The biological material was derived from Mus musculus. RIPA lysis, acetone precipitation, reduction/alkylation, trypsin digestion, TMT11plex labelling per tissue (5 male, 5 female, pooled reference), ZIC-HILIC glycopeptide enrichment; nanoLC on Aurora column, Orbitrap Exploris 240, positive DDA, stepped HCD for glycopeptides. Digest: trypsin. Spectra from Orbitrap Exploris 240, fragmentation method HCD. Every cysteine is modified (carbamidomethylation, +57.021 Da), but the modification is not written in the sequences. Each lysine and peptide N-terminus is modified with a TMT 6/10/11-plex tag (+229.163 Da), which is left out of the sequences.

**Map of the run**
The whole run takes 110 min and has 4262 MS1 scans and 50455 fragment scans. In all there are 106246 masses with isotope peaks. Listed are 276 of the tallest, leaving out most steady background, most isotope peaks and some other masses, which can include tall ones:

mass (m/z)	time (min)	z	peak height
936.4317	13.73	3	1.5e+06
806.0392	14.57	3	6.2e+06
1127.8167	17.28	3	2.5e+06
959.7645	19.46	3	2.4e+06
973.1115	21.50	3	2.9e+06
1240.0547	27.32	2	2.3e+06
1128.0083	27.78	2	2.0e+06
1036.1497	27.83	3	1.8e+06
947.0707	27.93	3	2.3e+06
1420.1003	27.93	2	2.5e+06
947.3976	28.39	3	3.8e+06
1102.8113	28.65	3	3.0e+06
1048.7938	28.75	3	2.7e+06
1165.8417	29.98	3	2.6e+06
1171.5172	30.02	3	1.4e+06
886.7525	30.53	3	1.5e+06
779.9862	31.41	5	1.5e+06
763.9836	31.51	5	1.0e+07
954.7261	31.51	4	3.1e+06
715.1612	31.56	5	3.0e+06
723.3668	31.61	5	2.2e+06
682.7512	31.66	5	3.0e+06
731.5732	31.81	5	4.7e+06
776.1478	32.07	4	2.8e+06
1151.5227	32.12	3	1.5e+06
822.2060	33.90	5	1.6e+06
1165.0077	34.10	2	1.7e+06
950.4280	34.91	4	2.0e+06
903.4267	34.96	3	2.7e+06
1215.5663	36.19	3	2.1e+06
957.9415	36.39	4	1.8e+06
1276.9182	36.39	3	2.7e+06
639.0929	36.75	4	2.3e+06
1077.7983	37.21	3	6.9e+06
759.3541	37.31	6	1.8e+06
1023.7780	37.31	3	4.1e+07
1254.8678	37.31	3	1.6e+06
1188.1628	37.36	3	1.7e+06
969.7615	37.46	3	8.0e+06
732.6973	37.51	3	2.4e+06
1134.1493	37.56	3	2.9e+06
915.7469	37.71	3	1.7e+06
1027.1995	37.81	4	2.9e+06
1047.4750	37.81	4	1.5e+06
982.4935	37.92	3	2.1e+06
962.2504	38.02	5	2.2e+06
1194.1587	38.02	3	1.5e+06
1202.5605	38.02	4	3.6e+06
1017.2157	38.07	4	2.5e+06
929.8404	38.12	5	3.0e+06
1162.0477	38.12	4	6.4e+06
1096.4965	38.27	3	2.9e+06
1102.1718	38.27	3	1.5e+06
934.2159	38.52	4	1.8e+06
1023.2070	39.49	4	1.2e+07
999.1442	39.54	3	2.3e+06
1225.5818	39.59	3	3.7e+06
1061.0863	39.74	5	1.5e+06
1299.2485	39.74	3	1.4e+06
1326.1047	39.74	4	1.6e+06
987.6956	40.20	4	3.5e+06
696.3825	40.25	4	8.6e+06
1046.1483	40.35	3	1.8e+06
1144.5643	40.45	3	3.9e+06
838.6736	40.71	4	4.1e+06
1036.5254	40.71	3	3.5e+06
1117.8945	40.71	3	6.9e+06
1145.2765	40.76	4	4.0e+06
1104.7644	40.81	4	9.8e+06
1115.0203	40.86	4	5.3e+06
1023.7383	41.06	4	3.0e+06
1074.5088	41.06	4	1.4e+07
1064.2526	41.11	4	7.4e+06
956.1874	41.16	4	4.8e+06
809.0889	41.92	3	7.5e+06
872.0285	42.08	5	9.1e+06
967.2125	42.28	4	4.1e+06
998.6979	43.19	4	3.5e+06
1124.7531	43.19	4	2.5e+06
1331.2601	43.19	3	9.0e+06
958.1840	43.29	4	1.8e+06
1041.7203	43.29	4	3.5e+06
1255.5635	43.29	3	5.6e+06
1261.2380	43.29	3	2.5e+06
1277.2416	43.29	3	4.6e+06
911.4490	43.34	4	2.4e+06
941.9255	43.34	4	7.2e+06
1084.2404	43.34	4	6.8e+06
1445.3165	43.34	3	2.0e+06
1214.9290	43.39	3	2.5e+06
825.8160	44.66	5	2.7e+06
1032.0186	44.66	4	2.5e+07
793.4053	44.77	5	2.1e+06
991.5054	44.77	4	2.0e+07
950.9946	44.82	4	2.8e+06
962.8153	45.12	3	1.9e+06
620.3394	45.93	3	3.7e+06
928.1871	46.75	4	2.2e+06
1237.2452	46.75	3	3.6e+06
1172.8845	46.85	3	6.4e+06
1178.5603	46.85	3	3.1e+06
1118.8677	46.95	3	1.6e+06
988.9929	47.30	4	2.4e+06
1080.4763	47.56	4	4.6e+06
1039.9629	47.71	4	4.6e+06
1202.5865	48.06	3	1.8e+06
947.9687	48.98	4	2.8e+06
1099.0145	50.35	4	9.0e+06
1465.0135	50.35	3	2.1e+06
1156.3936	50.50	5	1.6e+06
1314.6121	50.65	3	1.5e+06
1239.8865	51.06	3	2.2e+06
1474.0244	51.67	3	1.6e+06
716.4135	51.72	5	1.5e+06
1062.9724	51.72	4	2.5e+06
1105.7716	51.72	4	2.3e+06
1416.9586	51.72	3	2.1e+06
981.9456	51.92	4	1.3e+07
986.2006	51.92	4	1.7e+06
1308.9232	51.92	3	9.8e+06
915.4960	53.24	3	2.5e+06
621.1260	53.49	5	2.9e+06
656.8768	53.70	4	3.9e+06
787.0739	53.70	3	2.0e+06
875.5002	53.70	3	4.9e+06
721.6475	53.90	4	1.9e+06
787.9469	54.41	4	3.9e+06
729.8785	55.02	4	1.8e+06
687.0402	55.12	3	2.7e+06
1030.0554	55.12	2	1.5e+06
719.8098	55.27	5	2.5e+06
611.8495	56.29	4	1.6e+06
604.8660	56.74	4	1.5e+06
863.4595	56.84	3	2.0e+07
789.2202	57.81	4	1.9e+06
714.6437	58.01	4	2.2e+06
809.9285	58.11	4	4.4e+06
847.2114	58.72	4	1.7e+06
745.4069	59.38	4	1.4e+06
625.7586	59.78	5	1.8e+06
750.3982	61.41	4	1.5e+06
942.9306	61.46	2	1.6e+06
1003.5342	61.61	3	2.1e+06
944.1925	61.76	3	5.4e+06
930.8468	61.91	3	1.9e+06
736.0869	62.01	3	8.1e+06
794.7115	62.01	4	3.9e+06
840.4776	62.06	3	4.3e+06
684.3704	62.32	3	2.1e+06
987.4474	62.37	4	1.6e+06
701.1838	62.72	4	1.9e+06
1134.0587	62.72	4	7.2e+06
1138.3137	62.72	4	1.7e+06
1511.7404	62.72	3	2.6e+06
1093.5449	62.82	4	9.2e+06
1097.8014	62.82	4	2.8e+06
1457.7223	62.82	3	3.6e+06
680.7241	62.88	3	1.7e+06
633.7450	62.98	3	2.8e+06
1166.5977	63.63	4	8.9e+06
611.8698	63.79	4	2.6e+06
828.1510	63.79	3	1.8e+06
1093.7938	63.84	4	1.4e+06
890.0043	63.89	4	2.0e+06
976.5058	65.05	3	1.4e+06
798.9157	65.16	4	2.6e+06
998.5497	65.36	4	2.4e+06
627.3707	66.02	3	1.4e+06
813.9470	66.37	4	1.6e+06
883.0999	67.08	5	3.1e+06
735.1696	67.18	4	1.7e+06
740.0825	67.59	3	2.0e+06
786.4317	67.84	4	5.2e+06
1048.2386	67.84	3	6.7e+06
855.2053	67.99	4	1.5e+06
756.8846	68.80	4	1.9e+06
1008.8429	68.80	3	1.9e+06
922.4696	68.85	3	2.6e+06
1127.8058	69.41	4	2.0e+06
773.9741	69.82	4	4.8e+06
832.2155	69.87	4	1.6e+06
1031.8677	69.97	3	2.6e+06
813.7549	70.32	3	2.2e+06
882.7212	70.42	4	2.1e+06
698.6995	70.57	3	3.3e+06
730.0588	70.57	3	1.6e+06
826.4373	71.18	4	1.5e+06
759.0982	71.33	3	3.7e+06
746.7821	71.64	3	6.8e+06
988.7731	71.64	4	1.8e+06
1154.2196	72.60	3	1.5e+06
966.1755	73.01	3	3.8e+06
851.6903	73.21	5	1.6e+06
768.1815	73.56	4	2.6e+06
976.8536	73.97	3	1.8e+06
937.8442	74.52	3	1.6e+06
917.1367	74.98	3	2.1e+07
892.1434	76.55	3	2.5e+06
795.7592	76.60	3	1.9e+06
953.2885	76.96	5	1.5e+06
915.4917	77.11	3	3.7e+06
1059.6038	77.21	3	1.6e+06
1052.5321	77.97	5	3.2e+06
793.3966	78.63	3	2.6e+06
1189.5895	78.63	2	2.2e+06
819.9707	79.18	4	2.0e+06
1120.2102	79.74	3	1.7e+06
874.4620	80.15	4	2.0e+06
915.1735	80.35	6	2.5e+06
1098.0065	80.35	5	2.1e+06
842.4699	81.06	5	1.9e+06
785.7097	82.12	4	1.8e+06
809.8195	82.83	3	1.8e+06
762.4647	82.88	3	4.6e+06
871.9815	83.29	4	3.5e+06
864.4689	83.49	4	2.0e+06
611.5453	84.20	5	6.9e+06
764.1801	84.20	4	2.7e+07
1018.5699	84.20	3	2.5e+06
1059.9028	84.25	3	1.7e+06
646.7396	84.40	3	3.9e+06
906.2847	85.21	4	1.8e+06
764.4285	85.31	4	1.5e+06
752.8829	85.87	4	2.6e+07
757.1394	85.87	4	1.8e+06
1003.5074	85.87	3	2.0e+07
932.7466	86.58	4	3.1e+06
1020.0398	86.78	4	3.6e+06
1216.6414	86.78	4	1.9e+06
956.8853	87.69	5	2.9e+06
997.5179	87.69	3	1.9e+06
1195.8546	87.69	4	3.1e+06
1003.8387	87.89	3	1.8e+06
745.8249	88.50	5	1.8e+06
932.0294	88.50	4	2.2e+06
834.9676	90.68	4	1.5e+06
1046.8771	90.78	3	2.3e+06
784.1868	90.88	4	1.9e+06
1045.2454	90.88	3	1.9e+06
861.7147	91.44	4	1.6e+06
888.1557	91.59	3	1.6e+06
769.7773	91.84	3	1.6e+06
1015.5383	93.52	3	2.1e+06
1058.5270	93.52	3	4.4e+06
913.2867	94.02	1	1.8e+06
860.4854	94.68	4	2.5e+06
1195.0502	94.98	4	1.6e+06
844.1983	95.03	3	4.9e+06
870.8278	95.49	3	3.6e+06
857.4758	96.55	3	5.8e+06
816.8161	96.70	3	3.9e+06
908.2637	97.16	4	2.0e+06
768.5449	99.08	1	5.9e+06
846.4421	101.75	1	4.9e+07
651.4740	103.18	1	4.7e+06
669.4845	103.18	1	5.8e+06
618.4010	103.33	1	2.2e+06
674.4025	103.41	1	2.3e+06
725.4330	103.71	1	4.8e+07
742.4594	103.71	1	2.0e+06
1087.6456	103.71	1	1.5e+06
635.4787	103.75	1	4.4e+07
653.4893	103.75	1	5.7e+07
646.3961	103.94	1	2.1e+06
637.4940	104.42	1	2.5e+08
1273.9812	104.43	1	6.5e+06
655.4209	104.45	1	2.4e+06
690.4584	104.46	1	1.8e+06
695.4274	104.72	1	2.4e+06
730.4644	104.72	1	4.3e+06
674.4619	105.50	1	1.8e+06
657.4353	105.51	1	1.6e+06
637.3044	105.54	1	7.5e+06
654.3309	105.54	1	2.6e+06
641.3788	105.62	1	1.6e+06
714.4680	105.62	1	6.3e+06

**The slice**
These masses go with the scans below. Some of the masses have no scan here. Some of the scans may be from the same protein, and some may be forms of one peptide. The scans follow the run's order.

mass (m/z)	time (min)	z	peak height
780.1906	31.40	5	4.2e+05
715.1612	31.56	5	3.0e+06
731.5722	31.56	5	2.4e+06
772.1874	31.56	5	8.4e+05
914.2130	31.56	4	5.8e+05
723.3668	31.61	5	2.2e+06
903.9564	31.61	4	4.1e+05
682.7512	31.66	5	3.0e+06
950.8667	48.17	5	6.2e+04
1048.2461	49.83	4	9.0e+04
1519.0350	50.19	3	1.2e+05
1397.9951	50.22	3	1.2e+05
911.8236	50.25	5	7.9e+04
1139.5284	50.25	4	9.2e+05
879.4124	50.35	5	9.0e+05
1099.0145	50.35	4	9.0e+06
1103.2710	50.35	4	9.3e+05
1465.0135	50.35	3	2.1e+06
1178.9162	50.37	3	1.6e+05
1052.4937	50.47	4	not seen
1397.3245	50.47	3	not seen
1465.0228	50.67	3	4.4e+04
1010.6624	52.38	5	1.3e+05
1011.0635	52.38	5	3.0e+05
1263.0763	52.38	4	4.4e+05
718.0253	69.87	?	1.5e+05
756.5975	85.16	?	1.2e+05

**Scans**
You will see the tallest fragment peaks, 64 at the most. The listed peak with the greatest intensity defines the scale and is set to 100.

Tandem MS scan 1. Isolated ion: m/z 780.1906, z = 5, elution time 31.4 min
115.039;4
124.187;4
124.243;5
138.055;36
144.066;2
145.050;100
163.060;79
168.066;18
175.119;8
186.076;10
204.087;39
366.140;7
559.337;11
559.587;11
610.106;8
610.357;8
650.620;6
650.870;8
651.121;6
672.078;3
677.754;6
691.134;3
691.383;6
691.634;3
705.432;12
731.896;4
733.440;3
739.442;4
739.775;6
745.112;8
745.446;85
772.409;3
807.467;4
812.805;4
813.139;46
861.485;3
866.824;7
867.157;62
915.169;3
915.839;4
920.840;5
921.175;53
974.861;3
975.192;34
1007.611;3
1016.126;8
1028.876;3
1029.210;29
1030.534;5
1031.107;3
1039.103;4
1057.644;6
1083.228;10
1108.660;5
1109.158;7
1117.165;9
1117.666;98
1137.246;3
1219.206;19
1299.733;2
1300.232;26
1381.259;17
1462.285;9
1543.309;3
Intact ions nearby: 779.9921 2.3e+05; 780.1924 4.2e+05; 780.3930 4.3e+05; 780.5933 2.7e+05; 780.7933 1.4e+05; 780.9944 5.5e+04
Explained peaks: -
Candidate sequences: not identified

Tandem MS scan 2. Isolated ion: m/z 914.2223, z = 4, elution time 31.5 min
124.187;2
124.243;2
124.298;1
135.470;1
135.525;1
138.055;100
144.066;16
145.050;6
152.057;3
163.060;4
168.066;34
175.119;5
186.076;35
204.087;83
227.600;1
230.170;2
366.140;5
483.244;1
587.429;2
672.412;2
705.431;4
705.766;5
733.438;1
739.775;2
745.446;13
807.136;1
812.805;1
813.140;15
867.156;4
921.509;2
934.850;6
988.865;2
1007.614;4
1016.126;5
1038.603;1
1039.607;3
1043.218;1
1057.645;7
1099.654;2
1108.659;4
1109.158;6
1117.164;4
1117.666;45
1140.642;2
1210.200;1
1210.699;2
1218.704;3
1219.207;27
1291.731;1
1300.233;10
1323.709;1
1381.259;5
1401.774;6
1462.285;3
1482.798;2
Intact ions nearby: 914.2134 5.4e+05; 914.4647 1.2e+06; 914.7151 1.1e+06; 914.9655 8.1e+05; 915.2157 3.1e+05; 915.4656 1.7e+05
Explained peaks: y1 +R 175.119; y4 +GNH 483.244; b1 +K 587.429; HexNAc fragment 138.055; HexNAc fragment 144.066; HexNAc-2H2O 168.066; HexNAc-H2O 186.076; HexNAc 204.087; HexHexNAc 366.140; Y1+++ 745.446; Y2+++ 813.140; Y3+++ 867.156; Y0++ 1016.126; Y1++ 1117.666; Y2++ 1219.207; Y3++ 1300.233; Y4++ 1381.259; Y5++ 1462.285; tag ion 230.170
Candidate sequences:
#1 KLNYTLKGNHR, glycosylated (about 1623 Da of glycan, composition uncertain) 0.90
From: Aminopeptidase N (Anpep, P97449)

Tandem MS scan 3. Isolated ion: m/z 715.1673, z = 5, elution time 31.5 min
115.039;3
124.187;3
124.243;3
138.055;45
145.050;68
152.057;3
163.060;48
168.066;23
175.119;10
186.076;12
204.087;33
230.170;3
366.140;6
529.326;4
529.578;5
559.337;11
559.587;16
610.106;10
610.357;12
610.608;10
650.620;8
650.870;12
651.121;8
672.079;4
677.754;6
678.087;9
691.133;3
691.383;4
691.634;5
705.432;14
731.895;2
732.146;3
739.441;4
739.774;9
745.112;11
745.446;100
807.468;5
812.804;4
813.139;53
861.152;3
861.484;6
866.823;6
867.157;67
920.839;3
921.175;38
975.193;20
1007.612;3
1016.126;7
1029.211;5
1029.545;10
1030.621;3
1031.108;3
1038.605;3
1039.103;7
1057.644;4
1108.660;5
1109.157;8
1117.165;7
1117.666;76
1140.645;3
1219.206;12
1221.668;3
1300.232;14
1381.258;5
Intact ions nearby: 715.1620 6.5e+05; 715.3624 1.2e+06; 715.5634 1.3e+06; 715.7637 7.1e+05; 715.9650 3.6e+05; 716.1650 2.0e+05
Explained peaks: -
Candidate sequences: unknown

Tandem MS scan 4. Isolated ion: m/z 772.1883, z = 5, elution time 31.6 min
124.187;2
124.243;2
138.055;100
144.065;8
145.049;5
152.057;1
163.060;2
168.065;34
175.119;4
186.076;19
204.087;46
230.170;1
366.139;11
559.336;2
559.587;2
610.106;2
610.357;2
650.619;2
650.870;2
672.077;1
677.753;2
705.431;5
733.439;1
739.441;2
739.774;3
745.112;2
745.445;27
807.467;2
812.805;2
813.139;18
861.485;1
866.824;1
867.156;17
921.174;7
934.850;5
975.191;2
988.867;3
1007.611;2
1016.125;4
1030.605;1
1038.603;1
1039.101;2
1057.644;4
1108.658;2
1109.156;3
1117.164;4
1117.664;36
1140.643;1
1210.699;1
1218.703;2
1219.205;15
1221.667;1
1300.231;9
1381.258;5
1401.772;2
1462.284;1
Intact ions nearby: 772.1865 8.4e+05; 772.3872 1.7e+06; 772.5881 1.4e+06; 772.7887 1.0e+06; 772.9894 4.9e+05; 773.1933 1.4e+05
Explained peaks: -
Candidate sequences: not identified

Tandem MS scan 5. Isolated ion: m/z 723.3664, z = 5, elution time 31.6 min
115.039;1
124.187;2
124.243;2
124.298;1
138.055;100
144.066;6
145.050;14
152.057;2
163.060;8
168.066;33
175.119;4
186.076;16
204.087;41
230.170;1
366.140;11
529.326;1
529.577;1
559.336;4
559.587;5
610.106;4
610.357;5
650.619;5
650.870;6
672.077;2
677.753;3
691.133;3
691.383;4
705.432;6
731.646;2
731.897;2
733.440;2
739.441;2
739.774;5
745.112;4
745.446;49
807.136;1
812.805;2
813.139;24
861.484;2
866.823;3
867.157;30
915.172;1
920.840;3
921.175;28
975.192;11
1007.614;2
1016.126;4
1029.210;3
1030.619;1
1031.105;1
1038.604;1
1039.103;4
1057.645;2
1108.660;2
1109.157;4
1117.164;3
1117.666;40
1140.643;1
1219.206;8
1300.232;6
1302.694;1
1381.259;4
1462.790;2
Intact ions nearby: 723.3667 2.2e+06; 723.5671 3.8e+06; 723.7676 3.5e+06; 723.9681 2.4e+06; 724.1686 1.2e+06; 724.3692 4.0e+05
Explained peaks: -
Candidate sequences: unidentified

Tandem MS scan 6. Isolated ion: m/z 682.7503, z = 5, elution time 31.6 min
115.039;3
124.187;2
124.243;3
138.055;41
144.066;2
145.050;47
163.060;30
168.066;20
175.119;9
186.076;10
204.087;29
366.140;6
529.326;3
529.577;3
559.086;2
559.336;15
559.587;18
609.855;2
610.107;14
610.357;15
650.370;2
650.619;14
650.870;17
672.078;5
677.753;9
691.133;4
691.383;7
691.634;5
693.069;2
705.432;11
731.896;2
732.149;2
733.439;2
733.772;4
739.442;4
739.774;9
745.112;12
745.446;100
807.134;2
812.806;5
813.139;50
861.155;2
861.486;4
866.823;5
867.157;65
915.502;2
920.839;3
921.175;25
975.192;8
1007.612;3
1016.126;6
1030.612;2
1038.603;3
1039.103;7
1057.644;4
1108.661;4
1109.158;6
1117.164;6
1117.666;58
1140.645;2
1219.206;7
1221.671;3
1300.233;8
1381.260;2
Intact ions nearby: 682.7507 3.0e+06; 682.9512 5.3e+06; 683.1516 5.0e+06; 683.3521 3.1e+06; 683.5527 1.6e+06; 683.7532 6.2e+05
Explained peaks: -
Candidate sequences: no confident match

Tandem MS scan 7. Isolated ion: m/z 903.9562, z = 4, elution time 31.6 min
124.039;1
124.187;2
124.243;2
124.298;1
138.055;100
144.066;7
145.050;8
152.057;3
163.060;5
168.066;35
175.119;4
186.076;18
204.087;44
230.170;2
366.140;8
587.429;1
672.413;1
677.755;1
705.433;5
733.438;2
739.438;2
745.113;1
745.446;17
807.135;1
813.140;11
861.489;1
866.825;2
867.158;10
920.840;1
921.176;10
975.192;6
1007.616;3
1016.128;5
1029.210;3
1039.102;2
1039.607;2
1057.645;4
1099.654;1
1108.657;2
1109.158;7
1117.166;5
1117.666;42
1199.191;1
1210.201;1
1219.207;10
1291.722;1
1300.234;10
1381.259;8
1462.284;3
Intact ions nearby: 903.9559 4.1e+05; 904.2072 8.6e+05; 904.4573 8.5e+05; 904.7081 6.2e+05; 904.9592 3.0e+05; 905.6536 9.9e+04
Explained peaks: y1 +R 175.119; b1 +K 587.429; HexNAc fragment 138.055; HexNAc fragment 144.066; HexNAc-2H2O 168.066; HexNAc-H2O 186.076; HexNAc 204.087; HexHexNAc 366.140; Y0+++ 677.755; Y1+++ 745.446; Y2+++ 813.140; Y3+++ 867.158; Y4+++ 921.176; Y5+++ 975.192; Y0++ 1016.128; Y1++ 1117.666; Y2++ 1219.207; Y3++ 1300.234; Y4++ 1381.259; Y5++ 1462.284; tag ion 230.170
Candidate sequences:
#1 KLN(HexNAc3Hex6)YTLKGNHR 0.90
From: Aminopeptidase N (Anpep, P97449)

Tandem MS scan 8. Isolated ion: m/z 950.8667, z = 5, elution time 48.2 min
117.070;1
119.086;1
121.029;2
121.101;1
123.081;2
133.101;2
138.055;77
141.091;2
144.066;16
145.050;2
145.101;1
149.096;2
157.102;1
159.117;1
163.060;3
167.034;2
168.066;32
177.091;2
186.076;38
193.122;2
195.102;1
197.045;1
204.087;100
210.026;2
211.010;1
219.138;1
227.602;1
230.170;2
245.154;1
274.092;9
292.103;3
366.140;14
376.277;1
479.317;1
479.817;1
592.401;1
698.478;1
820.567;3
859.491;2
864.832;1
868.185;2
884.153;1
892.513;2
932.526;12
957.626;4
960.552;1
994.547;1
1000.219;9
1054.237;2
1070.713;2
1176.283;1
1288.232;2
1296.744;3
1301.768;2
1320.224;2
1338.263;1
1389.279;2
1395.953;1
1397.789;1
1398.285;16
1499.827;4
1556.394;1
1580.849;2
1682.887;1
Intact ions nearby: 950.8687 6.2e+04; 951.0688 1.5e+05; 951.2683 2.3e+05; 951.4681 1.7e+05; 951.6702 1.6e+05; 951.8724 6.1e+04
Explained peaks: y1 +K 376.277; y3 +SK 820.567; y4 +H 957.626; y4++ 479.317; y5 +I 1070.713; y6++ +I 592.401; y8 +VI 1395.953; y8++ 698.478; HexNAc fragment 138.055; HexNAc fragment 144.066; HexNAc-2H2O 168.066; HexNAc-H2O 186.076; HexNAc 204.087; NeuAc-H2O 274.092; NeuAc 292.103; HexHexNAc 366.140; Y0+++ 864.832; Y1+++ 932.526; Y2+++ 1000.219; Y3+++ 1054.237; Y0++ 1296.744; Y1++ 1398.285; Y2++ 1499.827; Y3++ 1580.849; tag ion 230.170; y4++ M+1 479.817
Candidate sequences:
#1 FTCNQTTDVIIIHSKK plus an N-glycan near 2158 Da; its composition is open 0.90
From: Aminopeptidase N (Anpep, P97449)

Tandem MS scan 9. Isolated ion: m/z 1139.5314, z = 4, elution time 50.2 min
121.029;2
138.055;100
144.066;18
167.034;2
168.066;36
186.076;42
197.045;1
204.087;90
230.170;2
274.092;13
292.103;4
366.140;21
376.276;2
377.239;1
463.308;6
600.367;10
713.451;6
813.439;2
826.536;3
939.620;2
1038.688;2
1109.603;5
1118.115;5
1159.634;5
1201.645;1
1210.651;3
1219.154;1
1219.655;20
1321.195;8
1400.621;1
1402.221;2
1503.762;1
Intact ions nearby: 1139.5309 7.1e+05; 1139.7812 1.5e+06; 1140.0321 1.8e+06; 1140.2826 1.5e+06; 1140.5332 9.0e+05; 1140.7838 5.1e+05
Explained peaks: y1 +K 376.276; y2 +S 463.308; y3 +H 600.367; y4 +I 713.451; y5 +I 826.536; y6 +I 939.620; y7 +V 1038.688; b1 +F 377.239; HexNAc fragment 138.055; HexNAc fragment 144.066; HexNAc-2H2O 168.066; HexNAc-H2O 186.076; HexNAc 204.087; NeuAc-H2O 274.092; NeuAc 292.103; HexHexNAc 366.140; Y1+++ 813.439; Y0++ 1118.115; Y1++ 1219.655; Y2++ 1321.195; Y3++ 1402.221; tag ion 230.170
Candidate sequences:
#1 FTCNQTTDVIIIHSK, glycosylated (about 2320 Da of glycan, composition uncertain) 0.90
From: Aminopeptidase N (Anpep, P97449)

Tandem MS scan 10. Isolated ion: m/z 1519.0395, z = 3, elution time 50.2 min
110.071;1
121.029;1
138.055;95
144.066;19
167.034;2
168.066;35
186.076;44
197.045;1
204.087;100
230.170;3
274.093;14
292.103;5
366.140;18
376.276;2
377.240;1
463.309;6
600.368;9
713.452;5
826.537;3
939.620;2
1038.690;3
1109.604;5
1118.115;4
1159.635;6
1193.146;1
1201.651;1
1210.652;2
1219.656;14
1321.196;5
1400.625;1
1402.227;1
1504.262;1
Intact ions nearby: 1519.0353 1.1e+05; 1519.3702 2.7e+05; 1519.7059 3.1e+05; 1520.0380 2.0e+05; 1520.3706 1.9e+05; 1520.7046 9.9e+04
Explained peaks: y1 +K 376.276; y2 +S 463.309; y3 +H 600.368; y4 +I 713.452; y5 +I 826.537; y6 +I 939.620; y7 +V 1038.690; b1 +F 377.240; HexNAc fragment 138.055; HexNAc fragment 144.066; HexNAc-2H2O 168.066; HexNAc-H2O 186.076; HexNAc 204.087; NeuAc-H2O 274.093; NeuAc 292.103; HexHexNAc 366.140; Y0++ 1118.115; Y1++ 1219.656; Y2++ 1321.196; Y3++ 1402.227; imm(H) 110.071; tag ion 230.170
Candidate sequences:
#1 FTCNQTTDVIIIHSK plus an N-glycan near 2320 Da; its composition is open 0.90
From: Aminopeptidase N (Anpep, P97449)

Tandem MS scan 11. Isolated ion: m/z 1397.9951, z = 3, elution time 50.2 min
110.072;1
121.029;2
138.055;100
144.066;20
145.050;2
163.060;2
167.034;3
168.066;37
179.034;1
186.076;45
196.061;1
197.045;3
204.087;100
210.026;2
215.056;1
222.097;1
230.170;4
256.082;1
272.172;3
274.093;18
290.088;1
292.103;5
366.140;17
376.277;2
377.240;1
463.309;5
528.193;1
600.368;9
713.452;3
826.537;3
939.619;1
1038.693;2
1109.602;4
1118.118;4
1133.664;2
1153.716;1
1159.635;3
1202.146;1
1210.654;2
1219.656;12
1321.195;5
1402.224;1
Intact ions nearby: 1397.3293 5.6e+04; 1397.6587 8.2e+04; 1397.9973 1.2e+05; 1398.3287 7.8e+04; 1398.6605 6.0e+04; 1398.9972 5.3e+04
Explained peaks: y1 +K 376.277; y2 +S 463.309; y3 +H 600.368; y4 +I 713.452; y5 +I 826.537; y6 +I 939.619; y7 +V 1038.693; y8 +D 1153.716; b1 +F 377.240; HexNAc fragment 138.055; HexNAc fragment 144.066; HexNAc-2H2O 168.066; HexNAc-H2O 186.076; HexNAc 204.087; HexHexNAc 366.140; Hex2HexNAc 528.193; Y0++ 1118.118; Y1++ 1219.656; Y2++ 1321.195; Y3++ 1402.224; imm(H) 110.072; tag ion 230.170
Candidate sequences:
#1 FTCNQTTDVIIIHSK carrying about 1956 Da of N-glycan of unsettled composition, taking the precursor as the M+1 isotope peak 0.90
From: Aminopeptidase N (Anpep, P97449)

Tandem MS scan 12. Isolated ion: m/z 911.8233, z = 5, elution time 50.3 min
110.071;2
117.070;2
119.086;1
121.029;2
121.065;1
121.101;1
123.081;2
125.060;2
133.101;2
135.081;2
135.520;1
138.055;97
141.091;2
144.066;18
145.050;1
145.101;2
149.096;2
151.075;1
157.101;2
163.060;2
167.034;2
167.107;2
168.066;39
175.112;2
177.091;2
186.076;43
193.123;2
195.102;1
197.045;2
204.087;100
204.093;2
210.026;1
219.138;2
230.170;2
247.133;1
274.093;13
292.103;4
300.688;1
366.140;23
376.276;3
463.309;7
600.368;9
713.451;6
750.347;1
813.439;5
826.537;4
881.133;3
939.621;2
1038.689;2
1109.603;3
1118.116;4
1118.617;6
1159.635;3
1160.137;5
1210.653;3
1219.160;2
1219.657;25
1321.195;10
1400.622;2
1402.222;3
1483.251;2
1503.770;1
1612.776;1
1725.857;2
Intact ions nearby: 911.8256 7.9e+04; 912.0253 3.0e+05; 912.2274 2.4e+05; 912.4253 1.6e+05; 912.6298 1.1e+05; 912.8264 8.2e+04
Explained peaks: y1 +K 376.276; y2 +S 463.309; y3 +H 600.368; y3++ 300.688; y4 +I 713.451; y5 +I 826.537; y6 +I 939.621; y7 +V 1038.689; HexNAc fragment 138.055; HexNAc fragment 144.066; HexNAc-2H2O 168.066; HexNAc-H2O 186.076; HexNAc 204.087; NeuAc-H2O 274.093; NeuAc 292.103; HexHexNAc 366.140; Y1+++ 813.439; Y2+++ 881.133; Y0++ 1118.116; Y1++ 1219.657; Y2++ 1321.195; Y3++ 1402.222; Y4++ 1483.251; imm(H) 110.071; tag ion 230.170; Y0++ M+1 1118.617
Candidate sequences:
#1 FTCN(HexNAc6Hex5NeuAc1)QTTDVIIIHSK 0.90
From: Aminopeptidase N (Anpep, P97449)

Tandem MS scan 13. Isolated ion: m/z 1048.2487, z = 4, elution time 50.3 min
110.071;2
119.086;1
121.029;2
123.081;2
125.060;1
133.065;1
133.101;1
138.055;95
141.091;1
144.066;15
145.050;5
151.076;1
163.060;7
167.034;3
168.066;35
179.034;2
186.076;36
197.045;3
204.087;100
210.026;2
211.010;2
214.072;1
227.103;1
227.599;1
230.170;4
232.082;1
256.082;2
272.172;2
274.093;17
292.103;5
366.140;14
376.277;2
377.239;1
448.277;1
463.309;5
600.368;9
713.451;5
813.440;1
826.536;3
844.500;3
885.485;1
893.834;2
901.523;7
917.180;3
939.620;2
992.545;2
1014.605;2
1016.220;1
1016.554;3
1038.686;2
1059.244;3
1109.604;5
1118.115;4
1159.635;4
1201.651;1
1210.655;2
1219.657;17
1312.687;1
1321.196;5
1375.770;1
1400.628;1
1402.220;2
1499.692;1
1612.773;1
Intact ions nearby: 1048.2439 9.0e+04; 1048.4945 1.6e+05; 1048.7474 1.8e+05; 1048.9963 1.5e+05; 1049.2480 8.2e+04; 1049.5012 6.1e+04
Explained peaks: y1 +K 376.277; y2 +S 463.309; y3 +H 600.368; y4 +I 713.451; y5 +I 826.536; y6 +I 939.620; y7 +V 1038.686; b1 +F 377.239; HexNAc fragment 138.055; HexNAc fragment 144.066; HexNAc-2H2O 168.066; HexNAc-H2O 186.076; HexNAc 204.087; NeuAc-H2O 274.093; NeuAc 292.103; HexHexNAc 366.140; Y1+++ 813.440; Y0++ 1118.115; Y1++ 1219.657; Y2++ 1321.196; Y3++ 1402.220; imm(H) 110.071; tag ion 230.170
Candidate sequences:
#1 FTCNQTTDVIIIHSK, glycosylated (about 1955 Da of glycan, composition uncertain) 0.90
From: Aminopeptidase N (Anpep, P97449)

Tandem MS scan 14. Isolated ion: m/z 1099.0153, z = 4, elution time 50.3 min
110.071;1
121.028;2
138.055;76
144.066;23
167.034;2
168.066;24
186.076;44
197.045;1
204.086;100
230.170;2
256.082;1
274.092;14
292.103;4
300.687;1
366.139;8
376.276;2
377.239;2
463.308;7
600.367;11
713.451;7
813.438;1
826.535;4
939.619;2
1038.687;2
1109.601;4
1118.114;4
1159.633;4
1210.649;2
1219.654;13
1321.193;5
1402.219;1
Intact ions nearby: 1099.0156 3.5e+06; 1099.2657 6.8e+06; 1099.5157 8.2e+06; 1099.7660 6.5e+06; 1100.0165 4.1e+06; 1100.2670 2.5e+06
Explained peaks: y1 +K 376.276; y2 +S 463.308; y3 +H 600.367; y3++ 300.687; y4 +I 713.451; y5 +I 826.535; y6 +I 939.619; y7 +V 1038.687; b1 +F 377.239; HexNAc fragment 138.055; HexNAc fragment 144.066; HexNAc-2H2O 168.066; HexNAc-H2O 186.076; HexNAc 204.086; NeuAc-H2O 274.092; NeuAc 292.103; HexHexNAc 366.139; Y1+++ 813.438; Y0++ 1118.114; Y1++ 1219.654; Y2++ 1321.193; Y3++ 1402.219; imm(H) 110.071; tag ion 230.170
Candidate sequences:
#1 FTCNQTTDVIIIHSK plus an N-glycan near 2158 Da; its composition is open 0.90
From: Aminopeptidase N (Anpep, P97449)

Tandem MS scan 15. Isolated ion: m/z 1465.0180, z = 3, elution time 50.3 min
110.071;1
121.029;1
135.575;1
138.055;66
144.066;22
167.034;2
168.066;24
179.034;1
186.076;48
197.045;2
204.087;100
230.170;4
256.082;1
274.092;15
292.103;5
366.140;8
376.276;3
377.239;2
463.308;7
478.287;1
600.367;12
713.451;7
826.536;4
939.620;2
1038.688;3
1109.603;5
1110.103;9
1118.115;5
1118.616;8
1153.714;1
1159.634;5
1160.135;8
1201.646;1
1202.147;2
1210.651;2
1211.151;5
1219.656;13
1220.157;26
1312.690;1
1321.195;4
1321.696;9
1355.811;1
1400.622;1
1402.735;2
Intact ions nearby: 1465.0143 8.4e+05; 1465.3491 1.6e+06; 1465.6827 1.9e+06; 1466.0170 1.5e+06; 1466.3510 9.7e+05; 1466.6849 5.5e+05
Explained peaks: y1 +K 376.276; y2 +S 463.308; y3 +H 600.367; y4 +I 713.451; y5 +I 826.536; y6 +I 939.620; y7 +V 1038.688; y8 +D 1153.714; y10 +TT 1355.811; b1 +F 377.239; b2 +T 478.287; HexNAc fragment 138.055; HexNAc fragment 144.066; HexNAc-2H2O 168.066; HexNAc-H2O 186.076; HexNAc 204.087; NeuAc-H2O 274.092; NeuAc 292.103; HexHexNAc 366.140; Y0++ 1118.115; Y1++ 1219.656; Y2++ 1321.195; imm(H) 110.071; tag ion 230.170; Y0++ M+1 1118.616; Y1++ M+1 1220.157; Y2++ M+1 1321.696
Candidate sequences:
#1 FTCNQTTDVIIIHSK, glycosylated (about 2158 Da of glycan, composition uncertain) 0.90
From: Aminopeptidase N (Anpep, P97449)

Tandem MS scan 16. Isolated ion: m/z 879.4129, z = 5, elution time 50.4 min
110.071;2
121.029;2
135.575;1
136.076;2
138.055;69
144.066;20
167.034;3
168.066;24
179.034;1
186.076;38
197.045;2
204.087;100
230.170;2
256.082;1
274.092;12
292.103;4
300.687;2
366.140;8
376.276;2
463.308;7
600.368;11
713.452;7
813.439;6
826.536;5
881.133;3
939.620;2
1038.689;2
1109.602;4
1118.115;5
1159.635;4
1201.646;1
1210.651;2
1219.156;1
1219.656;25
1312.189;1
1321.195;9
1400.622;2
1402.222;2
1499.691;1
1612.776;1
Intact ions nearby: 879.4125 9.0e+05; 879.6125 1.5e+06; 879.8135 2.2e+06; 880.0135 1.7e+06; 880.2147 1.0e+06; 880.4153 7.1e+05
Explained peaks: y1 +K 376.276; y2 +S 463.308; y3 +H 600.368; y3++ 300.687; y4 +I 713.452; y5 +I 826.536; y6 +I 939.620; y7 +V 1038.689; HexNAc fragment 138.055; HexNAc fragment 144.066; HexNAc-2H2O 168.066; HexNAc-H2O 186.076; HexNAc 204.087; NeuAc-H2O 274.092; NeuAc 292.103; HexHexNAc 366.140; Y1+++ 813.439; Y2+++ 881.133; Y0++ 1118.115; Y1++ 1219.656; Y2++ 1321.195; Y3++ 1402.222; imm(H) 110.071; tag ion 230.170
Candidate sequences:
#1 FTCNQTTDVIIIHSK carrying about 2158 Da of N-glycan of unsettled composition 0.90
From: Aminopeptidase N (Anpep, P97449)

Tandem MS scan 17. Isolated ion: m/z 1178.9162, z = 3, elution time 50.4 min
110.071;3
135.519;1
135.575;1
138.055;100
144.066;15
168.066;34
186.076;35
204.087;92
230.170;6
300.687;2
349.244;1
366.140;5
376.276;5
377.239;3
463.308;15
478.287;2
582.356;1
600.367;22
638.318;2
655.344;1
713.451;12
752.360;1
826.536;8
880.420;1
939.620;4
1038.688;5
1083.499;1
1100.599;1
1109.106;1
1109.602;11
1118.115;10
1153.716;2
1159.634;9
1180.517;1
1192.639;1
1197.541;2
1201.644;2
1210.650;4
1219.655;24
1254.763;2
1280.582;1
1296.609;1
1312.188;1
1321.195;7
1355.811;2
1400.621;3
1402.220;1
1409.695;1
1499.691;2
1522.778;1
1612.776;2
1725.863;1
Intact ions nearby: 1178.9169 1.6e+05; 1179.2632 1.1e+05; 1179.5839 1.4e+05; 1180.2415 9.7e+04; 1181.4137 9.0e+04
Explained peaks: y1 +K 376.276; y2 +S 463.308; y3 +H 600.367; y3++ 300.687; y4 +I 713.451; y5 +I 826.536; y6 +I 939.620; y7 +V 1038.688; y8 +D 1153.716; y9 +T 1254.763; y10 +T 1355.811; b1 +F 377.239; b2 +T 478.287; b3 +C 638.318; b4 +N 752.360; b5 +Q 880.420; b8 +TTD 1197.541; b9 +V 1296.609; b10 +I 1409.695; b11 +I 1522.778; y3-H2O 582.356; b8-NH3 1180.517; a1 349.244; HexNAc fragment 138.055; HexNAc fragment 144.066; HexNAc-2H2O 168.066; HexNAc-H2O 186.076; HexNAc 204.087; HexHexNAc 366.140; Y0++ 1118.115; Y1++ 1219.655; Y2++ 1321.195; Y3++ 1402.220; imm(H) 110.071; tag ion 230.170
Candidate sequences:
#1 FTCNQTTDVIIIHSK, glycosylated (about 1299 Da of glycan, composition uncertain), taking the precursor as the M+1 isotope peak 0.90
From: Aminopeptidase N (Anpep, P97449)

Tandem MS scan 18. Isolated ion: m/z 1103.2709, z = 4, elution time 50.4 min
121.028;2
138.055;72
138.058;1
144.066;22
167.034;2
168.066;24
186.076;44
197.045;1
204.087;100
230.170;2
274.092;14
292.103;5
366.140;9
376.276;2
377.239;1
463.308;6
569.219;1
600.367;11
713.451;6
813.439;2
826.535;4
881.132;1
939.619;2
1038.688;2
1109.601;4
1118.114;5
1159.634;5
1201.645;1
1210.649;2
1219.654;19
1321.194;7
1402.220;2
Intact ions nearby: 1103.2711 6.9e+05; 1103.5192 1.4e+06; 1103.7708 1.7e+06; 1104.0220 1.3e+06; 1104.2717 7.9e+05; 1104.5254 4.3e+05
Explained peaks: y1 +K 376.276; y2 +S 463.308; y3 +H 600.367; y4 +I 713.451; y5 +I 826.535; y6 +I 939.619; y7 +V 1038.688; b1 +F 377.239; HexNAc fragment 138.055; HexNAc fragment 144.066; HexNAc-2H2O 168.066; HexNAc-H2O 186.076; HexNAc 204.087; HexHexNAc 366.140; Y1+++ 813.439; Y2+++ 881.132; Y0++ 1118.114; Y1++ 1219.654; Y2++ 1321.194; Y3++ 1402.220; tag ion 230.170
Candidate sequences:
#1 FTCNQTTDVIIIHSK with an N-glycan of about 2175 Da, composition not settled 0.90
From: Aminopeptidase N (Anpep, P97449)

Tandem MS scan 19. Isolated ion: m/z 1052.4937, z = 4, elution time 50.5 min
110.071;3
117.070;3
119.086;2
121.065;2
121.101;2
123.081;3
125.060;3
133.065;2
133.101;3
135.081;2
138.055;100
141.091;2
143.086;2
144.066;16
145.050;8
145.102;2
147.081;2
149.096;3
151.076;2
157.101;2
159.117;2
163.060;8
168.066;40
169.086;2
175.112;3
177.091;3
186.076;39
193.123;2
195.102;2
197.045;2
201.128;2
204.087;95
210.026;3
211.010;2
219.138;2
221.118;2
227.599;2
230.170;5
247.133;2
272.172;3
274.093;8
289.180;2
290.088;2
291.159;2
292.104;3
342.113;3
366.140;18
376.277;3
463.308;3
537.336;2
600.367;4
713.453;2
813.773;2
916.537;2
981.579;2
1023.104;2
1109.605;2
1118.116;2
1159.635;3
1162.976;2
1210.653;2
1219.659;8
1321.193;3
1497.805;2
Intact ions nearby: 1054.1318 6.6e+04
Explained peaks: y1 +K 376.277; y2 +S 463.308; y3 +H 600.367; y4 +I 713.453; HexNAc fragment 138.055; HexNAc fragment 144.066; HexNAc-2H2O 168.066; HexNAc-H2O 186.076; HexNAc 204.087; HexHexNAc 366.140; Y0++ 1118.116; Y1++ 1219.659; Y2++ 1321.193; imm(H) 110.071; tag ion 230.170
Candidate sequences:
#1 FTCNQTTDVIIIHSK plus an N-glycan near 1972 Da; its composition is open 0.90
From: Aminopeptidase N (Anpep, P97449)

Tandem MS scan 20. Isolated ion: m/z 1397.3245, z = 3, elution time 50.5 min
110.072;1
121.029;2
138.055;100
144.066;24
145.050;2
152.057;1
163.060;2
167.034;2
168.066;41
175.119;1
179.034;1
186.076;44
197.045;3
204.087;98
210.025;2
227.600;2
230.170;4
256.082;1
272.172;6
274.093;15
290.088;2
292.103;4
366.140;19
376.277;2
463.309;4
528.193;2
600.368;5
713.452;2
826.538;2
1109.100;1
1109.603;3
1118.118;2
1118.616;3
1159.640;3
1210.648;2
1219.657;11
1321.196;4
Explained peaks: y1 +K 376.277; y2 +S 463.309; y3 +H 600.368; y4 +I 713.452; y5 +I 826.538; HexNAc fragment 138.055; HexNAc fragment 144.066; HexNAc-2H2O 168.066; HexNAc-H2O 186.076; HexNAc 204.087; NeuAc-H2O 274.093; NeuAc 292.103; HexHexNAc 366.140; Hex2HexNAc 528.193; Y0++ 1118.118; Y1++ 1219.657; Y2++ 1321.196; imm(H) 110.072; tag ion 230.170; Y0++ M+1 1118.616
Candidate sequences:
#1 FTCNQTTDVIIIHSK with an N-glycan of about 1955 Da, composition not settled 0.90
From: Aminopeptidase N (Anpep, P97449)

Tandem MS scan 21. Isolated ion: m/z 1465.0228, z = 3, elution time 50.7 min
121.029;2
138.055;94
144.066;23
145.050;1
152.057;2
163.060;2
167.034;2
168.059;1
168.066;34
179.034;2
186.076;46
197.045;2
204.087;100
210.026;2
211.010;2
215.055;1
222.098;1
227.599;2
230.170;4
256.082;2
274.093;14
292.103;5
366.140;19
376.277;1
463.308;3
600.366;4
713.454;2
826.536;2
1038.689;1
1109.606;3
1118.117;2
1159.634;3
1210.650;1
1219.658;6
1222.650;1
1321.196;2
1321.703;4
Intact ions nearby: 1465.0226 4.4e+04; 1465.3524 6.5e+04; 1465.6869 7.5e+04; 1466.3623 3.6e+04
Explained peaks: y1 +K 376.277; y2 +S 463.308; y3 +H 600.366; y4 +I 713.454; y5 +I 826.536; y7 +VI 1038.689; HexNAc fragment 138.055; HexNAc fragment 144.066; HexNAc-2H2O 168.066; HexNAc-H2O 186.076; HexNAc 204.087; NeuAc-H2O 274.093; NeuAc 292.103; HexHexNAc 366.140; Y0++ 1118.117; Y1++ 1219.658; Y2++ 1321.196; tag ion 230.170; Y2++ M+1 1321.703
Candidate sequences:
#1 FTCNQTTDVIIIHSK carrying about 2158 Da of N-glycan of unsettled composition 0.90
From: Aminopeptidase N (Anpep, P97449)

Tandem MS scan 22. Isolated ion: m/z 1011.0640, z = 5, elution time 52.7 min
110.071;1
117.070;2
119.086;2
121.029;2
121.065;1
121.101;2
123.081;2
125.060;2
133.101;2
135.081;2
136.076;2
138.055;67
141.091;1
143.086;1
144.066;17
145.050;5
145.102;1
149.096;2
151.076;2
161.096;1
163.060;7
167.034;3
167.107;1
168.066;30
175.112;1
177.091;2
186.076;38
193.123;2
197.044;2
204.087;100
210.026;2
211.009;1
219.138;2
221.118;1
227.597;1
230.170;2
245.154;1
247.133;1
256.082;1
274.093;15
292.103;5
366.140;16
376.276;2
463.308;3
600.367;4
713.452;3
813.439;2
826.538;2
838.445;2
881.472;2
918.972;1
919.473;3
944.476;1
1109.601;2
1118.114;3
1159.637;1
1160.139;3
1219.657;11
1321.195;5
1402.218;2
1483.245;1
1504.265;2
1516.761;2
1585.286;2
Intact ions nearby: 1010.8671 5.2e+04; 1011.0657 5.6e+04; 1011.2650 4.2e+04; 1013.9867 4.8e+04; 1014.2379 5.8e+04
Explained peaks: y1 +K 376.276; y2 +S 463.308; y3 +H 600.367; y4 +I 713.452; y5 +I 826.538; HexNAc fragment 138.055; HexNAc fragment 144.066; HexNAc-2H2O 168.066; HexNAc-H2O 186.076; HexNAc 204.087; NeuAc-H2O 274.093; NeuAc 292.103; HexHexNAc 366.140; Y1+++ 813.439; Y0++ 1118.114; Y1++ 1219.657; Y2++ 1321.195; Y3++ 1402.218; Y4++ 1483.245; imm(H) 110.071; tag ion 230.170
Candidate sequences:
#1 FTCNQTTDVIIIHSK plus an N-glycan near 2815 Da; its composition is open, taking the precursor as the M+1 isotope peak 0.90
From: Aminopeptidase N (Anpep, P97449)

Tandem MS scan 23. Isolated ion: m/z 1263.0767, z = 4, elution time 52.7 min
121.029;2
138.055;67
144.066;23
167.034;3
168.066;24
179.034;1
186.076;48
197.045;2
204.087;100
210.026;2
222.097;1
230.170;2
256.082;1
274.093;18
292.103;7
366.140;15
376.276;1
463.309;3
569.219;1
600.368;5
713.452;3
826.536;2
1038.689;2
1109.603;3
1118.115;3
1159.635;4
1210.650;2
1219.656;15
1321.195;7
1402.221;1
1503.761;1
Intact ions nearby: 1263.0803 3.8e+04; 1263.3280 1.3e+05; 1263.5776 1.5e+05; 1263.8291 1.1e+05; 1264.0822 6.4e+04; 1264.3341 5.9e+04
Explained peaks: y1 +K 376.276; y2 +S 463.309; y3 +H 600.368; y4 +I 713.452; y5 +I 826.536; y7 +VI 1038.689; HexNAc fragment 138.055; HexNAc fragment 144.066; HexNAc-2H2O 168.066; HexNAc-H2O 186.076; HexNAc 204.087; NeuAc-H2O 274.093; NeuAc 292.103; HexHexNAc 366.140; Y0++ 1118.115; Y1++ 1219.656; Y2++ 1321.195; Y3++ 1402.221; tag ion 230.170
Candidate sequences:
#1 FTCNQTTDVIIIHSK carrying about 2814 Da of N-glycan of unsettled composition 0.90
From: Aminopeptidase N (Anpep, P97449)

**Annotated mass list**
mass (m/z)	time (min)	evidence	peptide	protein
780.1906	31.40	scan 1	no label	-
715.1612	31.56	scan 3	no label	-
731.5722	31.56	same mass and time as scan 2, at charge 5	KLNYTLKGNHR carrying about 1623 Da of N-glycan of unsettled composition	Anpep
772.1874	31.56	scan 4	no label	-
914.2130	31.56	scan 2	KLNYTLKGNHR, glycosylated (about 1623 Da of glycan, composition uncertain)	Anpep
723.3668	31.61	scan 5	no label	-
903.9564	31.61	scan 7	KLN(HexNAc3Hex6)YTLKGNHR	Anpep
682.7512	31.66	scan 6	no label	-
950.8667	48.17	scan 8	FTCNQTTDVIIIHSKK carrying about 2158 Da of N-glycan of unsettled composition	Anpep
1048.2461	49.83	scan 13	FTCNQTTDVIIIHSK, glycosylated (about 1955 Da of glycan, composition uncertain)	Anpep
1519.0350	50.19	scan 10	FTCNQTTDVIIIHSK with an N-glycan of about 2320 Da, composition not settled	Anpep
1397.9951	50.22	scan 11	FTCNQTTDVIIIHSK, glycosylated (about 1956 Da of glycan, composition uncertain), taking the precursor as the M+1 isotope peak	Anpep
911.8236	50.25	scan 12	FTCN(HexNAc6Hex5NeuAc1)QTTDVIIIHSK	Anpep
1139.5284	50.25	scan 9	FTCNQTTDVIIIHSK carrying about 2320 Da of N-glycan of unsettled composition	Anpep
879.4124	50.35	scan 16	FTCNQTTDVIIIHSK plus an N-glycan near 2158 Da; its composition is open	Anpep
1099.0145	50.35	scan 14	FTCNQTTDVIIIHSK, glycosylated (about 2158 Da of glycan, composition uncertain)	Anpep
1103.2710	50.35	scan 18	FTCNQTTDVIIIHSK plus an N-glycan near 2175 Da; its composition is open	Anpep
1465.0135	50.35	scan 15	FTCNQTTDVIIIHSK carrying about 2158 Da of N-glycan of unsettled composition	Anpep
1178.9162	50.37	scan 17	FTCNQTTDVIIIHSK carrying about 1299 Da of N-glycan of unsettled composition, taking the precursor as the M+1 isotope peak	Anpep
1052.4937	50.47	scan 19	FTCNQTTDVIIIHSK with an N-glycan of about 1972 Da, composition not settled	Anpep
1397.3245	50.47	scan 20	FTCNQTTDVIIIHSK with an N-glycan of about 1955 Da, composition not settled	Anpep
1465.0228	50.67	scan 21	FTCNQTTDVIIIHSK carrying about 2158 Da of N-glycan of unsettled composition	Anpep
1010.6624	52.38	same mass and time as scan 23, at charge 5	FTCNQTTDVIIIHSK carrying about 2814 Da of N-glycan of unsettled composition	Anpep
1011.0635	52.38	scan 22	FTCNQTTDVIIIHSK, glycosylated (about 2815 Da of glycan, composition uncertain), taking the precursor as the M+1 isotope peak	Anpep
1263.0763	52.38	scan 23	FTCNQTTDVIIIHSK with an N-glycan of about 2814 Da, composition not settled	Anpep
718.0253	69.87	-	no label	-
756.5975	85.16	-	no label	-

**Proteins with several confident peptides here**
- Scans 2, 7, 8, 9, 10, 11, 12, 13, 14, 15, 16, 17, 18, 19, 20, 21, 22 and 23: 3 peptides of Aminopeptidase N (Anpep, P97449). These scans cover residues 111-136 of its 966 residues.